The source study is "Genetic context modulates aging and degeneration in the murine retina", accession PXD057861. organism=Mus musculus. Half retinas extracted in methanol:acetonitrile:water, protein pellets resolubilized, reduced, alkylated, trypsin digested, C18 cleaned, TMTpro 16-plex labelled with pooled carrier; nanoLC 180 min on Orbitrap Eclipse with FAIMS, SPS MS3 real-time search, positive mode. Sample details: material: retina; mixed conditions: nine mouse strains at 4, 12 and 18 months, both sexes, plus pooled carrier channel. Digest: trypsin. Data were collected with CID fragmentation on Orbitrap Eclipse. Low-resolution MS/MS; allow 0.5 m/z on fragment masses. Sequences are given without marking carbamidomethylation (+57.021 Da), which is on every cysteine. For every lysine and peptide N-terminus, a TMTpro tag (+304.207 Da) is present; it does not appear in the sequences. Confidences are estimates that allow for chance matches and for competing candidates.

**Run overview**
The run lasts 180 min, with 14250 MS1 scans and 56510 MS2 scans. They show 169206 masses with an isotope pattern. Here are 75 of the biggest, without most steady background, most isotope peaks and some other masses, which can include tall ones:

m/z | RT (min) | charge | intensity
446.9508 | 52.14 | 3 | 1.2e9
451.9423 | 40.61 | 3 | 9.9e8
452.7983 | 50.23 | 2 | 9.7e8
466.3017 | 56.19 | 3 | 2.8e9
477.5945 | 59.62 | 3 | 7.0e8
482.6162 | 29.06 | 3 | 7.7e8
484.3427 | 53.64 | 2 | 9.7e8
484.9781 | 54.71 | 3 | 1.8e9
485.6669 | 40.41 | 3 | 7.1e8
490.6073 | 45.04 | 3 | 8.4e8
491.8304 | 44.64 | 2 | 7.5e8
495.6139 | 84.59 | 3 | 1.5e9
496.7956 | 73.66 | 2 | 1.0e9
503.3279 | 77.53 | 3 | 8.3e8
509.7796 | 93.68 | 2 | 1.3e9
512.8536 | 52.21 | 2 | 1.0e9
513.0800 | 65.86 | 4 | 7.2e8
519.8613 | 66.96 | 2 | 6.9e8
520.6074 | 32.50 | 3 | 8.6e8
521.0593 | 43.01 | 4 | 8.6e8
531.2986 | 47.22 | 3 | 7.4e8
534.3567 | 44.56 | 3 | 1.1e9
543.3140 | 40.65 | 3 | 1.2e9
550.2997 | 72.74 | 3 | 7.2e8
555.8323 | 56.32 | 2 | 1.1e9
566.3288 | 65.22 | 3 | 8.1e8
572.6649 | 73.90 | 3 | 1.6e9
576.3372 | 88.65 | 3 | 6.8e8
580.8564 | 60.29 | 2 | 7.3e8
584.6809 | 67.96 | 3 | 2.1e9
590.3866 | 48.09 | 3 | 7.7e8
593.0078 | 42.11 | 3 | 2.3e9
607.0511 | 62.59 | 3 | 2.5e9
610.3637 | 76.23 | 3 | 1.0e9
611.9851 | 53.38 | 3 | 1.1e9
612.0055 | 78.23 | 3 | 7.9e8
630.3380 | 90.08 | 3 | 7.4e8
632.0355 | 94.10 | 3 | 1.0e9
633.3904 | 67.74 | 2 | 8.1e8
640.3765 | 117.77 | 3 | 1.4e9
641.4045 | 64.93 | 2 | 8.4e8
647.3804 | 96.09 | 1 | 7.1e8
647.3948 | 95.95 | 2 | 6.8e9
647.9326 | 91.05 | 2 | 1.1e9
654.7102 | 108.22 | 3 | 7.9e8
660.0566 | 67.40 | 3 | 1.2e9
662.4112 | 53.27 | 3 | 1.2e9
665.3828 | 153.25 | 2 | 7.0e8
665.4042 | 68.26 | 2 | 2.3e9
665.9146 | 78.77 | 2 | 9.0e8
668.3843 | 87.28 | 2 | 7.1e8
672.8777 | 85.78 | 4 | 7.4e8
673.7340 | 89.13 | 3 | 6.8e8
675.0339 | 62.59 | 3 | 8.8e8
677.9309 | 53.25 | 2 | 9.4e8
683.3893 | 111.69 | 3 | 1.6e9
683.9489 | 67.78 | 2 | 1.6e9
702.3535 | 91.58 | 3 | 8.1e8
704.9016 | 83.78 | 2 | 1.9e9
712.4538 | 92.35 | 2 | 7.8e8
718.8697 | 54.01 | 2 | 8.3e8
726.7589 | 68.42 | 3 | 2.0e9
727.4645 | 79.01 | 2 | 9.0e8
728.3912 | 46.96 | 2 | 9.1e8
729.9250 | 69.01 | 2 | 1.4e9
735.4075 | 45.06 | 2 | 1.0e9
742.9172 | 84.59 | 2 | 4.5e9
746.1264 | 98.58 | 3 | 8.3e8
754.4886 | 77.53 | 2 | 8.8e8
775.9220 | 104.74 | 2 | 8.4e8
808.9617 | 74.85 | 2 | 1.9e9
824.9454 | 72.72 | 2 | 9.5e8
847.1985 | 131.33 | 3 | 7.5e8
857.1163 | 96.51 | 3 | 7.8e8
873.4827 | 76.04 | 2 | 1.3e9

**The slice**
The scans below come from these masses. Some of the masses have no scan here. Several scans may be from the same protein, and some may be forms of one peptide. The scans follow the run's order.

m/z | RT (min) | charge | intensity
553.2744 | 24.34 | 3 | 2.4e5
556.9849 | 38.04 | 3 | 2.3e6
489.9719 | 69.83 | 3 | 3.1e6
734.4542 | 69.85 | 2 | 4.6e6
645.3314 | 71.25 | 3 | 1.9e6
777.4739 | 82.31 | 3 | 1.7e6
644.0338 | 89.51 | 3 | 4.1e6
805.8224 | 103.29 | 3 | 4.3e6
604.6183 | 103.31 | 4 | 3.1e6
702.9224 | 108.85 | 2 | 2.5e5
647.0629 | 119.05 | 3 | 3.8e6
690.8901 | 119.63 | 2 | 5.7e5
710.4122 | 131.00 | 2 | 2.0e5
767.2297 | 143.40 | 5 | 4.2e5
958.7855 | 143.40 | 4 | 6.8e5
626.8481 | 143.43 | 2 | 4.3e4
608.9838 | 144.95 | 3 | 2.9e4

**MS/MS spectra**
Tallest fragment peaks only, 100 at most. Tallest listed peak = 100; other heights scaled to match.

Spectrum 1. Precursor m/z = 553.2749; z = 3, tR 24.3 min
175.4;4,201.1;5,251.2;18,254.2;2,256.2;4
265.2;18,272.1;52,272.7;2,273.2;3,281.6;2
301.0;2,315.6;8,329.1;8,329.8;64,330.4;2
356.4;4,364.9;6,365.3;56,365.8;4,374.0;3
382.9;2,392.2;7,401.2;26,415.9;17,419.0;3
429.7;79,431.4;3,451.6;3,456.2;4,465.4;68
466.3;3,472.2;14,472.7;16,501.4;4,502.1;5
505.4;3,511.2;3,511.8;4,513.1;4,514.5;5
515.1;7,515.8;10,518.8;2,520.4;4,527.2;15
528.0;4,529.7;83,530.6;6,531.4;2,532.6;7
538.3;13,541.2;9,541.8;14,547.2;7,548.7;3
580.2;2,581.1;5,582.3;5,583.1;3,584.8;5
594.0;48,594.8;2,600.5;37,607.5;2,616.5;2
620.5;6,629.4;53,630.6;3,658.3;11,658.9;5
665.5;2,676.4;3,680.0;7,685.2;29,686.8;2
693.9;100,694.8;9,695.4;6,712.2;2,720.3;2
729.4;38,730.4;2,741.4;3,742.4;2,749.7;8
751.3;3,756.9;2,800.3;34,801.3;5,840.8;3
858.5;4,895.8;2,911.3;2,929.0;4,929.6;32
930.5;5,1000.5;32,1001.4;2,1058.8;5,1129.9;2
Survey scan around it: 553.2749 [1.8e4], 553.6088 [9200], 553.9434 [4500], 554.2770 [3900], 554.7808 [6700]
Fragment matches: y2 +PR = 272.1; y3 +E = 401.2; y4 +A = 472.2; y5 +Q = 600.5; y7 +AE = 800.3; y9 +AE = 1000.5; b2^2+ +SH = 265.2; b3 +E = 658.3; b3^2+ = 329.8; b5 +AE = 858.5; b5^2+ = 429.7; b7^2+ +AE = 529.7; b8^2+ +Q = 594.0; b9^2+ +A = 629.4; b10^2+ +E = 693.9; y2-18 = 254.2; y6^2+ or b4^2+ = 365.3; y8^2+ or b6^2+ = 465.4; b10-18^2+ or b10-17^2+ = 685.2; y6 or b4 = 729.4; y8 or b6 = 929.6; y7 isotope = 801.3; y9 isotope = 1001.4
Candidate: SHEAEAEQAEPR (prob. 99%)

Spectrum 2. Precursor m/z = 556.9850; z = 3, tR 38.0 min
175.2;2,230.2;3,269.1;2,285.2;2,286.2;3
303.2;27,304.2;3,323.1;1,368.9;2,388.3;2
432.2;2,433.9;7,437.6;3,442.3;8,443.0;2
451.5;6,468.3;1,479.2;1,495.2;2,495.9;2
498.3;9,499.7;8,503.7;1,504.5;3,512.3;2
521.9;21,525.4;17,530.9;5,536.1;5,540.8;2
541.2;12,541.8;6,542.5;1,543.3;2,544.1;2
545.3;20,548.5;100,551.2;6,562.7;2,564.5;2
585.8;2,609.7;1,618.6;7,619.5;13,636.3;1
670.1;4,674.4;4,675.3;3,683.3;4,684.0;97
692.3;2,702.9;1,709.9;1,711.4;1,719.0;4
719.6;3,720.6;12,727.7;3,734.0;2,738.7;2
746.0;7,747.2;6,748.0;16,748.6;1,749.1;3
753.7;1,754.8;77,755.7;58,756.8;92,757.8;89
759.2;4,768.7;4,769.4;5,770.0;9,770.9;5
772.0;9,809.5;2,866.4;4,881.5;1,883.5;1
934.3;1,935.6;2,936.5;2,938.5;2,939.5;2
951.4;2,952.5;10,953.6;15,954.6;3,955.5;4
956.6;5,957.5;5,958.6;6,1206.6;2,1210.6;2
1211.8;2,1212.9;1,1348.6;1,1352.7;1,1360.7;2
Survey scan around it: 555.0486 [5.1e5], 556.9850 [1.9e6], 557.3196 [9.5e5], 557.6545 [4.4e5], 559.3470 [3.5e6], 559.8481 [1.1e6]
Fragment matches: y1 +R = 175.2; y2 +Q = 303.2; y4 +LE = 545.3; y5 +E = 674.4; y7^2+ +KE = 618.6; b2 +EK = 866.4; b2^2+ = 433.9; b3^2+ +E = 498.3; b5^2+ +EL = 619.5; b6^2+ +E = 684.0; b7^2+ +Q = 748.0; y2-17 = 286.2; precursor-18^3+ = 551.2
Candidate: EKEELEQR (prob. 95%)

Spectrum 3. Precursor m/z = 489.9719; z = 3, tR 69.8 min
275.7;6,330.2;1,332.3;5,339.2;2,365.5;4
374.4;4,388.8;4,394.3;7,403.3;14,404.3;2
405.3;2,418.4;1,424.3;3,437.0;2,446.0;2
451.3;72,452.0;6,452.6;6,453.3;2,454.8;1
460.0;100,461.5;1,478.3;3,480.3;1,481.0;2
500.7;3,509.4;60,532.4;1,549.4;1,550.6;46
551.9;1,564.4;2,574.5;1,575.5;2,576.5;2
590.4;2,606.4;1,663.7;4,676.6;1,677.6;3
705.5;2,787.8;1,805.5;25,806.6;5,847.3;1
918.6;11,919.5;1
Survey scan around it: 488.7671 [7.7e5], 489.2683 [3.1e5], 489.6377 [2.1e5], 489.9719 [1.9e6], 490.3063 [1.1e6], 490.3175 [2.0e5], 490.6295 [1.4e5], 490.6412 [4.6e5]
Fragment matches: y1 +K = 451.3; y2 +V = 550.6; y3 +L = 663.7; y3^2+ = 332.3; b4 = 677.6; b5 +Q = 805.5; b5^2+ = 403.3; b6 +L = 918.6; b6^2+ = 460.0; b7^2+ +V = 509.4; b5-18^2+ = 394.3; b5 isotope = 806.6; b6 isotope = 919.5
Candidate: LGDSQLVK (prob. 90%); or VQESGIVK (prob. 5%)
Different peptides fit this precursor.

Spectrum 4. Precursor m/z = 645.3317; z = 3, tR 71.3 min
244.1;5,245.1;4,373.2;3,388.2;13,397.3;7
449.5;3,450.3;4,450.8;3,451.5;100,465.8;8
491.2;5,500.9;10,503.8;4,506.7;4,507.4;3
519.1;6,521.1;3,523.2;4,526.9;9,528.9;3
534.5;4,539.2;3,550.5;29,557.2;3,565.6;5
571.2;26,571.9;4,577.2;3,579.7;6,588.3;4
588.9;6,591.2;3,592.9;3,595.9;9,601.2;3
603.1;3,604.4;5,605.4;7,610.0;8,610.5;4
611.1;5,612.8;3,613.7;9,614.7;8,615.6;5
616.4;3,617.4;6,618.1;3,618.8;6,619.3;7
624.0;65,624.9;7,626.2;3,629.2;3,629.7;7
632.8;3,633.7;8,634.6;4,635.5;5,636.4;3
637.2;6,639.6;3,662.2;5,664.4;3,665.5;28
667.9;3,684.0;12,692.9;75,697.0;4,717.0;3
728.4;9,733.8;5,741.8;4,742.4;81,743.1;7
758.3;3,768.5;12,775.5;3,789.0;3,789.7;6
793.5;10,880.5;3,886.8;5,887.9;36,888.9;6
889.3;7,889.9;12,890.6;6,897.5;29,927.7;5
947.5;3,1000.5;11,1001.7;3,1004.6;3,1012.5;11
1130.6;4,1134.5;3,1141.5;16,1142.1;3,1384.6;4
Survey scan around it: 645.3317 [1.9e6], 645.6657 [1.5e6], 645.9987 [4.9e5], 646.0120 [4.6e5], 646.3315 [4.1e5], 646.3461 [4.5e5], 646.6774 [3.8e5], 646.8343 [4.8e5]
Fragment matches: y1 +K = 451.5; y2 +V = 550.5; y4 +QD = 793.5; b2 +WN = 605.4; b3 +Y = 768.5; b4 +E = 897.5; b5 +D = 1012.5; b6 +E = 1141.5; b6^2+ = 571.2; b8 +QD = 1384.6; b8^2+ = 692.9; b9^2+ +V = 742.4; b4-17 = 880.5; b8-18^2+ = 684.0; y3 or y8^2+ = 665.5
Candidate: WNYEDEQDVK (prob. 99%)

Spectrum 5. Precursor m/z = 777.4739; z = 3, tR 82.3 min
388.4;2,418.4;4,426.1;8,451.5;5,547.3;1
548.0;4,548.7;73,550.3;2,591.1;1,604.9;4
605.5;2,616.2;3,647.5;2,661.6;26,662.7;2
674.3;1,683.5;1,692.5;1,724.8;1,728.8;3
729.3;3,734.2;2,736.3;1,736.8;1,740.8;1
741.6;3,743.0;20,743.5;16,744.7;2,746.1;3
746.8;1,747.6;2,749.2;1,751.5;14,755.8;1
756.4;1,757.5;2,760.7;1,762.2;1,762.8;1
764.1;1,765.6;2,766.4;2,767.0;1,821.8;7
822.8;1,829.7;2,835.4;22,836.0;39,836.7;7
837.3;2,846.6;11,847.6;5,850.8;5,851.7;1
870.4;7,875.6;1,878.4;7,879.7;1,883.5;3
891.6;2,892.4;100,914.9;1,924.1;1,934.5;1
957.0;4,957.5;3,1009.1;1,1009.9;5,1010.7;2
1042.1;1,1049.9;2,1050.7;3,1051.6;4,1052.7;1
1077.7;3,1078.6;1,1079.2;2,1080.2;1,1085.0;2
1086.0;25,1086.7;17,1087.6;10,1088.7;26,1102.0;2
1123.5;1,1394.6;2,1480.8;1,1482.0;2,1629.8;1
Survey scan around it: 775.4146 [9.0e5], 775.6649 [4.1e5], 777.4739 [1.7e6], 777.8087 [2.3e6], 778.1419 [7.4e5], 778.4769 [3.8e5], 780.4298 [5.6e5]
Fragment matches: y1 +K = 451.5; y2 +P = 548.7; y3 +L = 661.6; y5 +GQ = 846.6; y6 +Y = 1009.9; y11^2+ = 957.5; b1 +L = 418.4; b2 +K = 850.8; b2^2+ = 426.1; b7^2+ = 743.0; b9^2+ +GQ = 835.4; b10^2+ +L = 892.4; y3 isotope = 662.7; y5 isotope = 847.6; b2 isotope = 851.7; y6 isotope = 1010.7
Candidate: LKPTCLYGQLPK (prob. 99%)

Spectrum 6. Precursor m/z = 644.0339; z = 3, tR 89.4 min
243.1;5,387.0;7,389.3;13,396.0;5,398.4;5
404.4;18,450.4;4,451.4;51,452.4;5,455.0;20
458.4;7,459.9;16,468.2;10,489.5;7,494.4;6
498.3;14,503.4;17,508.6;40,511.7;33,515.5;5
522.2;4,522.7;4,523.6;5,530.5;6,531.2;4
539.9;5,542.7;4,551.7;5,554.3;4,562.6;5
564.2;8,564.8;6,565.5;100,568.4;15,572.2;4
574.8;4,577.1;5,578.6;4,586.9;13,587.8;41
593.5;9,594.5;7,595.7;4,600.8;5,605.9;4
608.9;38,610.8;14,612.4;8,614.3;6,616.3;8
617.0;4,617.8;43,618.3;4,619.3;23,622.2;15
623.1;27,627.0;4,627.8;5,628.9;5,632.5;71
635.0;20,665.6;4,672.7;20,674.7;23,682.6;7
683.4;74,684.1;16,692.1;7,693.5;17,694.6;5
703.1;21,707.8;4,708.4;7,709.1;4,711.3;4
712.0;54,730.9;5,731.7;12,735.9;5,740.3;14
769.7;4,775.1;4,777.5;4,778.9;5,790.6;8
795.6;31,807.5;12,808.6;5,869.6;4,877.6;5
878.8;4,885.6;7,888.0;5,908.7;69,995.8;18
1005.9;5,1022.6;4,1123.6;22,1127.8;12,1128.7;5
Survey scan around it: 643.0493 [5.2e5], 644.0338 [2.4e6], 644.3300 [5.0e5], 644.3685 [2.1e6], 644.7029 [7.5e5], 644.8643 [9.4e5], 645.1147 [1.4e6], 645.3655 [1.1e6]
Fragment matches: y1 +K = 451.4; y2 +G = 508.6; y3 +G = 565.5; y4 +Q = 693.5; y5 +N = 807.5; y5^2+ = 404.4; y6^2+ +Q = 468.2; y7 +S = 1022.6; y7^2+ = 511.7; y8^2+ +L = 568.4; b4 = 795.6; b5 +L = 908.7; b5^2+ = 455.0; b6 +S = 995.8; b6^2+ = 498.3; b7 +Q = 1123.6; b8^2+ +N = 619.3; b9^2+ +Q = 683.4; b10^2+ +G = 712.0; b9-18^2+ = 674.7; b10-18^2+ = 703.1; b11-18^2+ or y11-17^2+ = 731.7; y11^2+ or b11^2+ = 740.3; y4 isotope = 694.6; y5 isotope = 808.6
Candidate: FETLLSQNQGGK (prob. 99%)

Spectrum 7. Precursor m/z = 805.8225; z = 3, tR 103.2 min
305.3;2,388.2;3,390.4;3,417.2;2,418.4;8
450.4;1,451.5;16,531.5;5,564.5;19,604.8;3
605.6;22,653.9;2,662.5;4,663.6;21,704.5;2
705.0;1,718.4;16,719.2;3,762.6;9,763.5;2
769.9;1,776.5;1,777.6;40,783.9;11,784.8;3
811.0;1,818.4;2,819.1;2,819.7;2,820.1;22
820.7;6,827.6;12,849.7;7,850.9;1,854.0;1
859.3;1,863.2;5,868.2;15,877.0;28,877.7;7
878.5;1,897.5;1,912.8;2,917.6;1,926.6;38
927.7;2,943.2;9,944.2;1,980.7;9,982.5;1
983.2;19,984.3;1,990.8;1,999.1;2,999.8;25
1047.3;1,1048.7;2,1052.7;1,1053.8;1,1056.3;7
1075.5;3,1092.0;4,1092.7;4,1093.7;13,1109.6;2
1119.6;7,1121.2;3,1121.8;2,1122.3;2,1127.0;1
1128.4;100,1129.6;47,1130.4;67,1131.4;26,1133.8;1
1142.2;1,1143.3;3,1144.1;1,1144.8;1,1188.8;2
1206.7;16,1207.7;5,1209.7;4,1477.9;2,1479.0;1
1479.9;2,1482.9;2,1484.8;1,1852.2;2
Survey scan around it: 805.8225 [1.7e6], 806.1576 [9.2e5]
Fragment matches: y1 +K = 451.5; y2 +L = 564.5; y3 +V = 663.6; y4 +V = 762.6; y5 +S = 849.7; y6 +M = 980.7; y7 +E = 1109.6; y8 +P = 1206.7; y9^2+ +K = 820.1; y11^2+ +MD = 943.2; y12^2+ +L = 999.8; b1 +I = 418.4; b2 +L = 531.5; b3 +M = 662.5; b4 +D = 777.6; b5 +K = 1209.7; b5^2+ = 605.6; b7^2+ +PE = 718.4; b8^2+ +M = 783.9; b9^2+ +S = 827.6; b10^2+ +V = 877.0; b11^2+ +V = 926.6; b12^2+ +L = 983.2; y7-17 = 1092.7; y8-18 = 1188.8; b10-18^2+ = 868.2; a1 = 390.4; y4 isotope = 763.5; y8 isotope = 1207.7
Candidate: ILMDKPEMSVVLK (prob. 99%)

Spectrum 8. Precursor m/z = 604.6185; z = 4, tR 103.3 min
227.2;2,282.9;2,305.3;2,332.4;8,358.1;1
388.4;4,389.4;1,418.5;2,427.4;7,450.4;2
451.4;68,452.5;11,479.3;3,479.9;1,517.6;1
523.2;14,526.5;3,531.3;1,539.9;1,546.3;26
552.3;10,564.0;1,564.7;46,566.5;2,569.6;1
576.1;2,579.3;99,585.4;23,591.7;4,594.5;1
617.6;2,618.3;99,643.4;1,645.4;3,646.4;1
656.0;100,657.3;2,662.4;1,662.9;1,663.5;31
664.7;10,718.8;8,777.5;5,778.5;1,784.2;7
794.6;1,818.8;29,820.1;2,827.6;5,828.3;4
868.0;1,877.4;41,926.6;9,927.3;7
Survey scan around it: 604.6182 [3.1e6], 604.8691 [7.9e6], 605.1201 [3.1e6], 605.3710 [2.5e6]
Same neutral mass as scan 7, in a different charge state and at about the same time. Shared peaks include that scan's b7^2+, b8^2+, b9^2+, b11^2+, y1, y2, y3 and y9^2+.
Fragment matches: y1 +K = 451.4; y2 +L = 564.7; y2^2+ = 282.9; y3 +V = 663.5; y3^2+ = 332.4; y9^2+ = 820.1; b1 +I = 418.5; b4 +LMD = 777.5; b7^2+ +KPE = 718.8; b8^2+ +M = 784.2; b9^2+ +S = 827.6; b11^2+ +VV = 926.6; b9-18^2+ = 818.8; y2-18 or y7-18^2+ = 546.3; b10^2+ or y10^2+ = 877.4; y1 isotope = 452.5; b4 isotope = 778.5
Candidate: ILMDKPEMSVVLK (prob. 99%)

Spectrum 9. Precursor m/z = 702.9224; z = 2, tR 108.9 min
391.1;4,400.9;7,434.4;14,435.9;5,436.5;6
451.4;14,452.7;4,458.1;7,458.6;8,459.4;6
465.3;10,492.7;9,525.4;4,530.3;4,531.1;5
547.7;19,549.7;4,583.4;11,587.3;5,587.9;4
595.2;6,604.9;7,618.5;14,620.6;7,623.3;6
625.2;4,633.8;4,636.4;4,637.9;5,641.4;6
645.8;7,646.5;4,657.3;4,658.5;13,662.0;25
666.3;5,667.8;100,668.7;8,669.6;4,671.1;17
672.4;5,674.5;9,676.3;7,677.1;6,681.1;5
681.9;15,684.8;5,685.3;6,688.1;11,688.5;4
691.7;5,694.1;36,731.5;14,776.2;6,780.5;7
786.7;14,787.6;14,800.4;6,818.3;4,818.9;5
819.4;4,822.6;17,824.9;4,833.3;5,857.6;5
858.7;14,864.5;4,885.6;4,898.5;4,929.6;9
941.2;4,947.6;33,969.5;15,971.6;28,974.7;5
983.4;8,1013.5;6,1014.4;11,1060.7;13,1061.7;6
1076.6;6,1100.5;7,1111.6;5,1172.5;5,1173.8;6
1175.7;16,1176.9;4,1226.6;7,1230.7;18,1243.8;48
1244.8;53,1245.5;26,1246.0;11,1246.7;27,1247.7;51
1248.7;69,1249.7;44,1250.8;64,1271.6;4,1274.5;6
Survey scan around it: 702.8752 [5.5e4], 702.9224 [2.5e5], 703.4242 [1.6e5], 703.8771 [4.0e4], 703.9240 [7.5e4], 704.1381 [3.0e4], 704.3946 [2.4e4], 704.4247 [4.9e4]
Fragment matches: y4 = 458.6; y6 +SE = 674.5; y7 +L = 787.6; y8 +A = 858.7; y9 +L = 971.6; b1 +E = 434.4; b2 +L = 547.7; b3 +A = 618.5; b4 +L = 731.5; b6 +SE = 947.6; b7 +L = 1060.7; b8 +L = 1173.8; b9 +G = 1230.7; b6-18 = 929.6; precursor-18^2+ = 694.1; b7 isotope = 1061.7
Candidate: ELALSELLGR (prob. 99%)

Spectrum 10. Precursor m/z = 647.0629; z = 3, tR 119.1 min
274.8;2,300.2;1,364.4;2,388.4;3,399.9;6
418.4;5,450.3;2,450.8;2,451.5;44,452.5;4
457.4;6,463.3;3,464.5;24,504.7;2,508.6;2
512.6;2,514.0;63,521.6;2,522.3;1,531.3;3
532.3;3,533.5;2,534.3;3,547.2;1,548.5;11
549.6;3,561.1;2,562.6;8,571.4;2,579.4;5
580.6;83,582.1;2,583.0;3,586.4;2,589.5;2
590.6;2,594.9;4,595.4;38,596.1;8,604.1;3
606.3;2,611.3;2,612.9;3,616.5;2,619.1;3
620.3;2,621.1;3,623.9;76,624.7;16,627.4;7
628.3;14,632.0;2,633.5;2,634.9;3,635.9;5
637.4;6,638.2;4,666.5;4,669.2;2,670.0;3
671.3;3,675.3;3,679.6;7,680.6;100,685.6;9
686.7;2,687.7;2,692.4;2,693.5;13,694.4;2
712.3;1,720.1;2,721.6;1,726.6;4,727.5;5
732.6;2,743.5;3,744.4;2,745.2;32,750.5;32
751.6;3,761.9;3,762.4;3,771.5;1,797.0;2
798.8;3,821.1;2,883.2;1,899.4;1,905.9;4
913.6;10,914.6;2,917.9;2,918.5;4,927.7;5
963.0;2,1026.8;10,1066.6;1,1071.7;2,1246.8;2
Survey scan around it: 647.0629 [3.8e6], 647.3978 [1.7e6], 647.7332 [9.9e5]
Fragment matches: y1 +K = 451.5; y2 +E = 580.6; y3 +I = 693.5; y4 +G = 750.5; y5 +Y = 913.6; b1 +I = 418.4; b3 +PL = 628.3; b4 +V = 727.5; b6 +AE = 927.7; b6^2+ = 464.5; b7 +V = 1026.8; b7^2+ = 514.0; b8^2+ +Y = 595.4; b9 +G = 1246.8; b9^2+ = 623.9; b10^2+ +I = 680.6; b11^2+ +E = 745.2; y7-18^2+ or y2-18 = 562.6; y1 isotope = 452.5; y3 isotope = 694.4; y4 isotope = 751.6; y5 isotope = 914.6
Candidate: IPLVAEVYGIEK (prob. 99%)

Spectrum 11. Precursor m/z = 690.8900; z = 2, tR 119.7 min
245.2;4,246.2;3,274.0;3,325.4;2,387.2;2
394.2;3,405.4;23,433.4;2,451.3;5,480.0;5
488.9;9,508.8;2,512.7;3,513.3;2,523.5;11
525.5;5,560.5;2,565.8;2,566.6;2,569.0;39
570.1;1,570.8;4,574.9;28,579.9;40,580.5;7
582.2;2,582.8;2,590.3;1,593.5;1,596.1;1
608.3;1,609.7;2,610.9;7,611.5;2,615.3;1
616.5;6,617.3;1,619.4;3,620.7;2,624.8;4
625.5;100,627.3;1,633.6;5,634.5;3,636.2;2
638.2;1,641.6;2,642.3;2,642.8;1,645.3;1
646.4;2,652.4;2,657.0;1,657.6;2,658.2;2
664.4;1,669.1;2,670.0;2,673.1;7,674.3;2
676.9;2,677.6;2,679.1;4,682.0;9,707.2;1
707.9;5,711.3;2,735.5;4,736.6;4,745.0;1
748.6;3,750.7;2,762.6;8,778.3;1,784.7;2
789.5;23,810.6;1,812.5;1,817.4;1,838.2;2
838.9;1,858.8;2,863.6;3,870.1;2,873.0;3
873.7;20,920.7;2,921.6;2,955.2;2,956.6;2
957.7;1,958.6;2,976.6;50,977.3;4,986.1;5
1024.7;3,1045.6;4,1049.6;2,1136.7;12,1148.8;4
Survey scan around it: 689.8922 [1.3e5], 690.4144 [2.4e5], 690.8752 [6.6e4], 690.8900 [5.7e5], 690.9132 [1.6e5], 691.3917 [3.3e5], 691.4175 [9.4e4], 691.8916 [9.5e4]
Fragment matches: y2 +LL = 245.2; y5 +TIC = 619.4; y6 +E = 748.6; b1 +Q = 433.4; b3 +SL = 633.6; b4 +E = 762.6; b5 +T = 863.6; b6 +I = 976.6; b7 +C = 1136.7; y3-18 = 387.2; b3-17 = 616.5; b6-18 = 958.6; y3 or a1 = 405.4; precursor-18^2+ = 682.0; b3-17 isotope = 617.3
Candidate: QSLETICLL (prob. 98%)

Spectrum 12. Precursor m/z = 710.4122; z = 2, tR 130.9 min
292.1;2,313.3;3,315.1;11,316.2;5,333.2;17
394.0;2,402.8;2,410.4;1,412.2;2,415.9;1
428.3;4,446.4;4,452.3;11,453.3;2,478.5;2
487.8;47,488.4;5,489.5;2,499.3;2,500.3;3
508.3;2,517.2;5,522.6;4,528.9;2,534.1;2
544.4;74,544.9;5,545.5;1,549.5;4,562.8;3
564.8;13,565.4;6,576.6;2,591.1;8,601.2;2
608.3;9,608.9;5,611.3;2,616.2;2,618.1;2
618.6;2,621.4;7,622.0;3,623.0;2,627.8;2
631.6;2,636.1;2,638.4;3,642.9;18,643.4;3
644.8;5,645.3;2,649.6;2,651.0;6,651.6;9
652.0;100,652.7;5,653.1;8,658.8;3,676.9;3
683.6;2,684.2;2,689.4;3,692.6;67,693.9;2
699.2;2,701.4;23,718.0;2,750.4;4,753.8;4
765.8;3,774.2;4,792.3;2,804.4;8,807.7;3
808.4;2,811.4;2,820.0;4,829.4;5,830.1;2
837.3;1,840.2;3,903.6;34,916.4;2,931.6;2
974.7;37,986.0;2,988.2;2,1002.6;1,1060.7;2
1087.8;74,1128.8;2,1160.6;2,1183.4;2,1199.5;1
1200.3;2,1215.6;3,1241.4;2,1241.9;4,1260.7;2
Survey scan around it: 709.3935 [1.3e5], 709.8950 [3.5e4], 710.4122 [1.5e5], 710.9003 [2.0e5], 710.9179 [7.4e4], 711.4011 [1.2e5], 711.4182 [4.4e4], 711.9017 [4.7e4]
Fragment matches: y3 +QSV = 333.2; y4 +I = 446.4; b4 = 804.4; b5 +V = 903.6; b6 +A = 974.7; b7 +I = 1087.8; y3-18 = 315.1; y4-18 = 428.3; y5-17 = 500.3; precursor-18^2+ = 701.4
Candidate: LAEWVAIQSV (prob. 99%)

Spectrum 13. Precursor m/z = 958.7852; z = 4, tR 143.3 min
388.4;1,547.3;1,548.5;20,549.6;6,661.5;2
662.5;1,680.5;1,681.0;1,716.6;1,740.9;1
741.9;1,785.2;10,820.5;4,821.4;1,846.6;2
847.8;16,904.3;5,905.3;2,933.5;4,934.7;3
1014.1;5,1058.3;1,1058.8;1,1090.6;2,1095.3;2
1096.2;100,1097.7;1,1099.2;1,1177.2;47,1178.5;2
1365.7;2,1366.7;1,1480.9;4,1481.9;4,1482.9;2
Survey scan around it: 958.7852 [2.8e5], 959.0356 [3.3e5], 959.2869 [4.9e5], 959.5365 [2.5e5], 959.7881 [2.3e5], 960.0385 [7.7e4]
Compared with scan 5, the neutral mass is about 1501.71 Da heavier. Recurring here: scan 5's y2, y3 and y5.
Fragment matches: y2 +PK = 548.5; y3 +L = 661.5; y5 +GQ = 846.6; y10 = 1480.9; b12^2+ = 847.8; b13^2+ +L = 904.3; y2 isotope = 549.6; y10 isotope = 1481.9
Candidate: EEVVTIDTWMQGLLKPTCLYGQLPK (prob. 90%)

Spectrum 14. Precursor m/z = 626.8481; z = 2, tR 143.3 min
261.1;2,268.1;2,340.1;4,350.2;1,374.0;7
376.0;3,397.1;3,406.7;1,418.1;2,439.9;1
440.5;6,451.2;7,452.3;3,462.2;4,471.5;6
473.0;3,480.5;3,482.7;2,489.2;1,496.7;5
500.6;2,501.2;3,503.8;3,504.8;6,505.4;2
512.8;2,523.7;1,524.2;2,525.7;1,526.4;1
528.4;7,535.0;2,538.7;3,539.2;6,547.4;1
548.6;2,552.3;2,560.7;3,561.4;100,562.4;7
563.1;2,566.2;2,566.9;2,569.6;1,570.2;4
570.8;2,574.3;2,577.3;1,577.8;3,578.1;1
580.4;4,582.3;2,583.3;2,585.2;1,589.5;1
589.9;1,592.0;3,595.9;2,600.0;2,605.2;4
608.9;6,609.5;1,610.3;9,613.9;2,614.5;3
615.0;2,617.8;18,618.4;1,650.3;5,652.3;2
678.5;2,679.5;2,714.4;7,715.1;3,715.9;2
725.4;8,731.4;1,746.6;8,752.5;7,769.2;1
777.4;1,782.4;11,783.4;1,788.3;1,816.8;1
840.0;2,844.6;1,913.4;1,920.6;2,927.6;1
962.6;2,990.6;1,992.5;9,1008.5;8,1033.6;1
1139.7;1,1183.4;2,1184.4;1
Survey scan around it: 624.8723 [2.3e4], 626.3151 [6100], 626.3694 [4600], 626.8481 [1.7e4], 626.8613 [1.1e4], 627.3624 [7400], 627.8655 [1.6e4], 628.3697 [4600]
Fragment matches: y2 +EL = 261.1; y5 +GPL = 528.4; y6 +W = 714.4; b2 +SF = 539.2; b3 +W = 725.4; b4 +G = 782.4; b6 +PL = 992.5; precursor-18^2+ = 617.8; b4 isotope = 783.4
Candidate: SFWGPLEL (prob. 98%)

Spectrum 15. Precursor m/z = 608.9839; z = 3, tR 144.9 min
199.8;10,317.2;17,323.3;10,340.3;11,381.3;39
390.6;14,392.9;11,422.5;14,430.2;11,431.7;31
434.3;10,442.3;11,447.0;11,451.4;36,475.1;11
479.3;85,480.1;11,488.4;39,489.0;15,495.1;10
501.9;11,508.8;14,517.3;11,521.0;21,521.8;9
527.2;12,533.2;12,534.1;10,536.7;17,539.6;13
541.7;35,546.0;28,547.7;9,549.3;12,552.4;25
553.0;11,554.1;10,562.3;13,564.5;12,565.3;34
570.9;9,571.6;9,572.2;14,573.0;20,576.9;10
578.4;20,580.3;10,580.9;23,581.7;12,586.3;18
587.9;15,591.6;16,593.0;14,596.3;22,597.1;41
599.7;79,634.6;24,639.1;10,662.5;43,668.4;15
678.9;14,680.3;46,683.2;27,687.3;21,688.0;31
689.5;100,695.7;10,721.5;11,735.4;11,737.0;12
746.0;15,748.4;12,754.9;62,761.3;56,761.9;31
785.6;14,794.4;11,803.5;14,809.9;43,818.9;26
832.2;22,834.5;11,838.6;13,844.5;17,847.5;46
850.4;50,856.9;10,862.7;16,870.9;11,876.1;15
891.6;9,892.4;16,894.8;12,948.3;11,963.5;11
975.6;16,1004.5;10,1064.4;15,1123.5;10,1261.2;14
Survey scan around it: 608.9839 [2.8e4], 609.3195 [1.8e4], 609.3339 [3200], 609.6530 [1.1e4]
Fragment matches: y3 +QGL = 317.2; y6 +TWM = 735.4; y7 +D = 850.4; y8 +I = 963.5; b1 +E = 434.3; b3 +EV = 662.5; b4 +V = 761.3; b5 +T = 862.7; b6 +I = 975.6; b6^2+ = 488.4; b7^2+ +D = 546.0; b9^2+ +TW = 689.5; b10^2+ +M = 754.9; b11^2+ +Q = 818.9; b12^2+ +G = 847.5; b5-18 = 844.5; b6-18^2+ = 479.3; b11-18^2+ = 809.9
Candidate: EEVVTIDTWMQGL (prob. 90%)

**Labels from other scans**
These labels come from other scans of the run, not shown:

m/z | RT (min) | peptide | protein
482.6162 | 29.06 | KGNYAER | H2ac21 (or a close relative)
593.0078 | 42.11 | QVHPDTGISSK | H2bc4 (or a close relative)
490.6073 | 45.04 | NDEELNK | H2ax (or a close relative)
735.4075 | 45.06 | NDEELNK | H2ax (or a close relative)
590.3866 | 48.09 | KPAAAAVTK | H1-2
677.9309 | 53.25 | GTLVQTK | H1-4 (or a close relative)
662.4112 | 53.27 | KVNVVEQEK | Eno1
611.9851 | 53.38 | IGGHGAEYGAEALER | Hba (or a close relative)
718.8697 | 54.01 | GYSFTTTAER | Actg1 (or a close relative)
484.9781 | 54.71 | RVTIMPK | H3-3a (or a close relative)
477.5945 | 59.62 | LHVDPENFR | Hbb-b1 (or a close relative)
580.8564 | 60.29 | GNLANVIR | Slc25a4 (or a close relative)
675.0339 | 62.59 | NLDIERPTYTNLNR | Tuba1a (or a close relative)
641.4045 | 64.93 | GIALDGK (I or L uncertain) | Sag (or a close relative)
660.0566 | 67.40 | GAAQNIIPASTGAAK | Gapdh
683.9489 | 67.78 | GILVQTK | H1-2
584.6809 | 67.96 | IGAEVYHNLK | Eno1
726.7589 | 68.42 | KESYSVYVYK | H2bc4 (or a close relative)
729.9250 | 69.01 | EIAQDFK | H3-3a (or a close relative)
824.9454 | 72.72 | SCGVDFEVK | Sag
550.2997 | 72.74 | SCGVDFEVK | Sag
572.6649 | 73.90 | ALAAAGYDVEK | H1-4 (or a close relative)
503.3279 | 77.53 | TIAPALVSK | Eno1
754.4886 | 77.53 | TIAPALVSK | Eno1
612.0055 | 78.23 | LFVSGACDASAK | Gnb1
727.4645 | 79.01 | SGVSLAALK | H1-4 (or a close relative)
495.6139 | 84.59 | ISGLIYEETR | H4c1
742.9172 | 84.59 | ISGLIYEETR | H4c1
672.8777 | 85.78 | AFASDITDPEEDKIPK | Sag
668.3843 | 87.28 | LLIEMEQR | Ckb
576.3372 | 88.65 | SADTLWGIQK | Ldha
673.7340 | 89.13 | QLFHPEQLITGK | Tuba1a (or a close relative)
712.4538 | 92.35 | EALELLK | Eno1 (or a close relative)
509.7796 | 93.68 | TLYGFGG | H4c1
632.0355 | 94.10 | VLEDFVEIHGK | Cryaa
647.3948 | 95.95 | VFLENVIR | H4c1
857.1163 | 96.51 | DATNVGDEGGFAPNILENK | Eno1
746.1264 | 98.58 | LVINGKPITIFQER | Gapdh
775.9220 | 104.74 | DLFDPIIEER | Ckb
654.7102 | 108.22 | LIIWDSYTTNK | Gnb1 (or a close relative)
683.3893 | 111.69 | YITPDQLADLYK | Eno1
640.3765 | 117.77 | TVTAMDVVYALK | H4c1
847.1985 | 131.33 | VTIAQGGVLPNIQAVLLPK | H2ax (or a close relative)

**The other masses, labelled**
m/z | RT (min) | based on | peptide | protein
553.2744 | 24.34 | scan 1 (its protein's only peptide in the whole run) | SHEAEAEQAEPR | Manbal (rests on one peptide)
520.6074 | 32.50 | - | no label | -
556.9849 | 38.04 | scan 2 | EKEELEQR | Eif3a
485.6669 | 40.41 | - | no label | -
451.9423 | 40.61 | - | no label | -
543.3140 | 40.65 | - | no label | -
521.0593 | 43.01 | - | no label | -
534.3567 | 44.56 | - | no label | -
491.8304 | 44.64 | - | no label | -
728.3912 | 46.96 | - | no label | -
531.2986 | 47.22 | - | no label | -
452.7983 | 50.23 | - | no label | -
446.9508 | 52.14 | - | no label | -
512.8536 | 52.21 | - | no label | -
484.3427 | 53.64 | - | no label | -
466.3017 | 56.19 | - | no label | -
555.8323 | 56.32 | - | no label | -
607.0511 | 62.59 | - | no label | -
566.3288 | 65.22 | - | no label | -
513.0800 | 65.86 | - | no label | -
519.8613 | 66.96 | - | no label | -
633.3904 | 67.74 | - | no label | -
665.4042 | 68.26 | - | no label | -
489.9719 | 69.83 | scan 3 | LGDSQLVK | -
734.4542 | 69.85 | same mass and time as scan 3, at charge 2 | LGDSQLVK | -
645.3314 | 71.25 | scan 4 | WNYEDEQDVK | Ganc
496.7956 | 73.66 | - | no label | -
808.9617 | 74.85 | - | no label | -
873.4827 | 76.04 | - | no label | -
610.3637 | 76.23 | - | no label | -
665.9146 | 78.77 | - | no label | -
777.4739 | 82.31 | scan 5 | LKPTCLYGQLPK | Gstp1 (or a close relative)
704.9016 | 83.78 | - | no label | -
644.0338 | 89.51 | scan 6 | FETLLSQNQGGK | Gstp1 (or a close relative)
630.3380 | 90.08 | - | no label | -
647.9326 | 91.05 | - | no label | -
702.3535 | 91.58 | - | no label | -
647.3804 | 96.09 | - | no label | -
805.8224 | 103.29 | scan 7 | ILMDKPEMSVVLK | Npepps
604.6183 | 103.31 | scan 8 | ILMDKPEMSVVLK | Npepps
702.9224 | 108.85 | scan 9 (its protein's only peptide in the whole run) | ELALSELLGR | Whr1 (rests on one peptide)
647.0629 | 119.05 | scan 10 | IPLVAEVYGIEK | Ganc
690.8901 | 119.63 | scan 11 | QSLETICLL | Ppp1cc (or a close relative)
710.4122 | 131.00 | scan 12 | LAEWVAIQSV | Cndp2
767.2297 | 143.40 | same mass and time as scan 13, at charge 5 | EEVVTIDTWMQGLLKPTCLYGQLPK | Gstp1 (or a close relative)
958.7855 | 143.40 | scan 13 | EEVVTIDTWMQGLLKPTCLYGQLPK | Gstp1 (or a close relative)
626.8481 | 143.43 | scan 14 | SFWGPLEL | Rufy3
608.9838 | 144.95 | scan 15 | EEVVTIDTWMQGL | Gstp1 (or a close relative)
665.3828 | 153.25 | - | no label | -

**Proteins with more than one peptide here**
- Scans 4 and 10: 2 peptides of Neutral alpha-glucosidase C (Ganc, Q8BVW0). These scans cover residues 68-79 and 354-363 of its 898 residues.
- Scans 5, 6, 13 and 15: 4 peptides of Glutathione S-transferase P 1 (Gstp1, P19157). These scans cover residues 31-55 and 130-141 of its 210 residues. Each could also come from a close relative.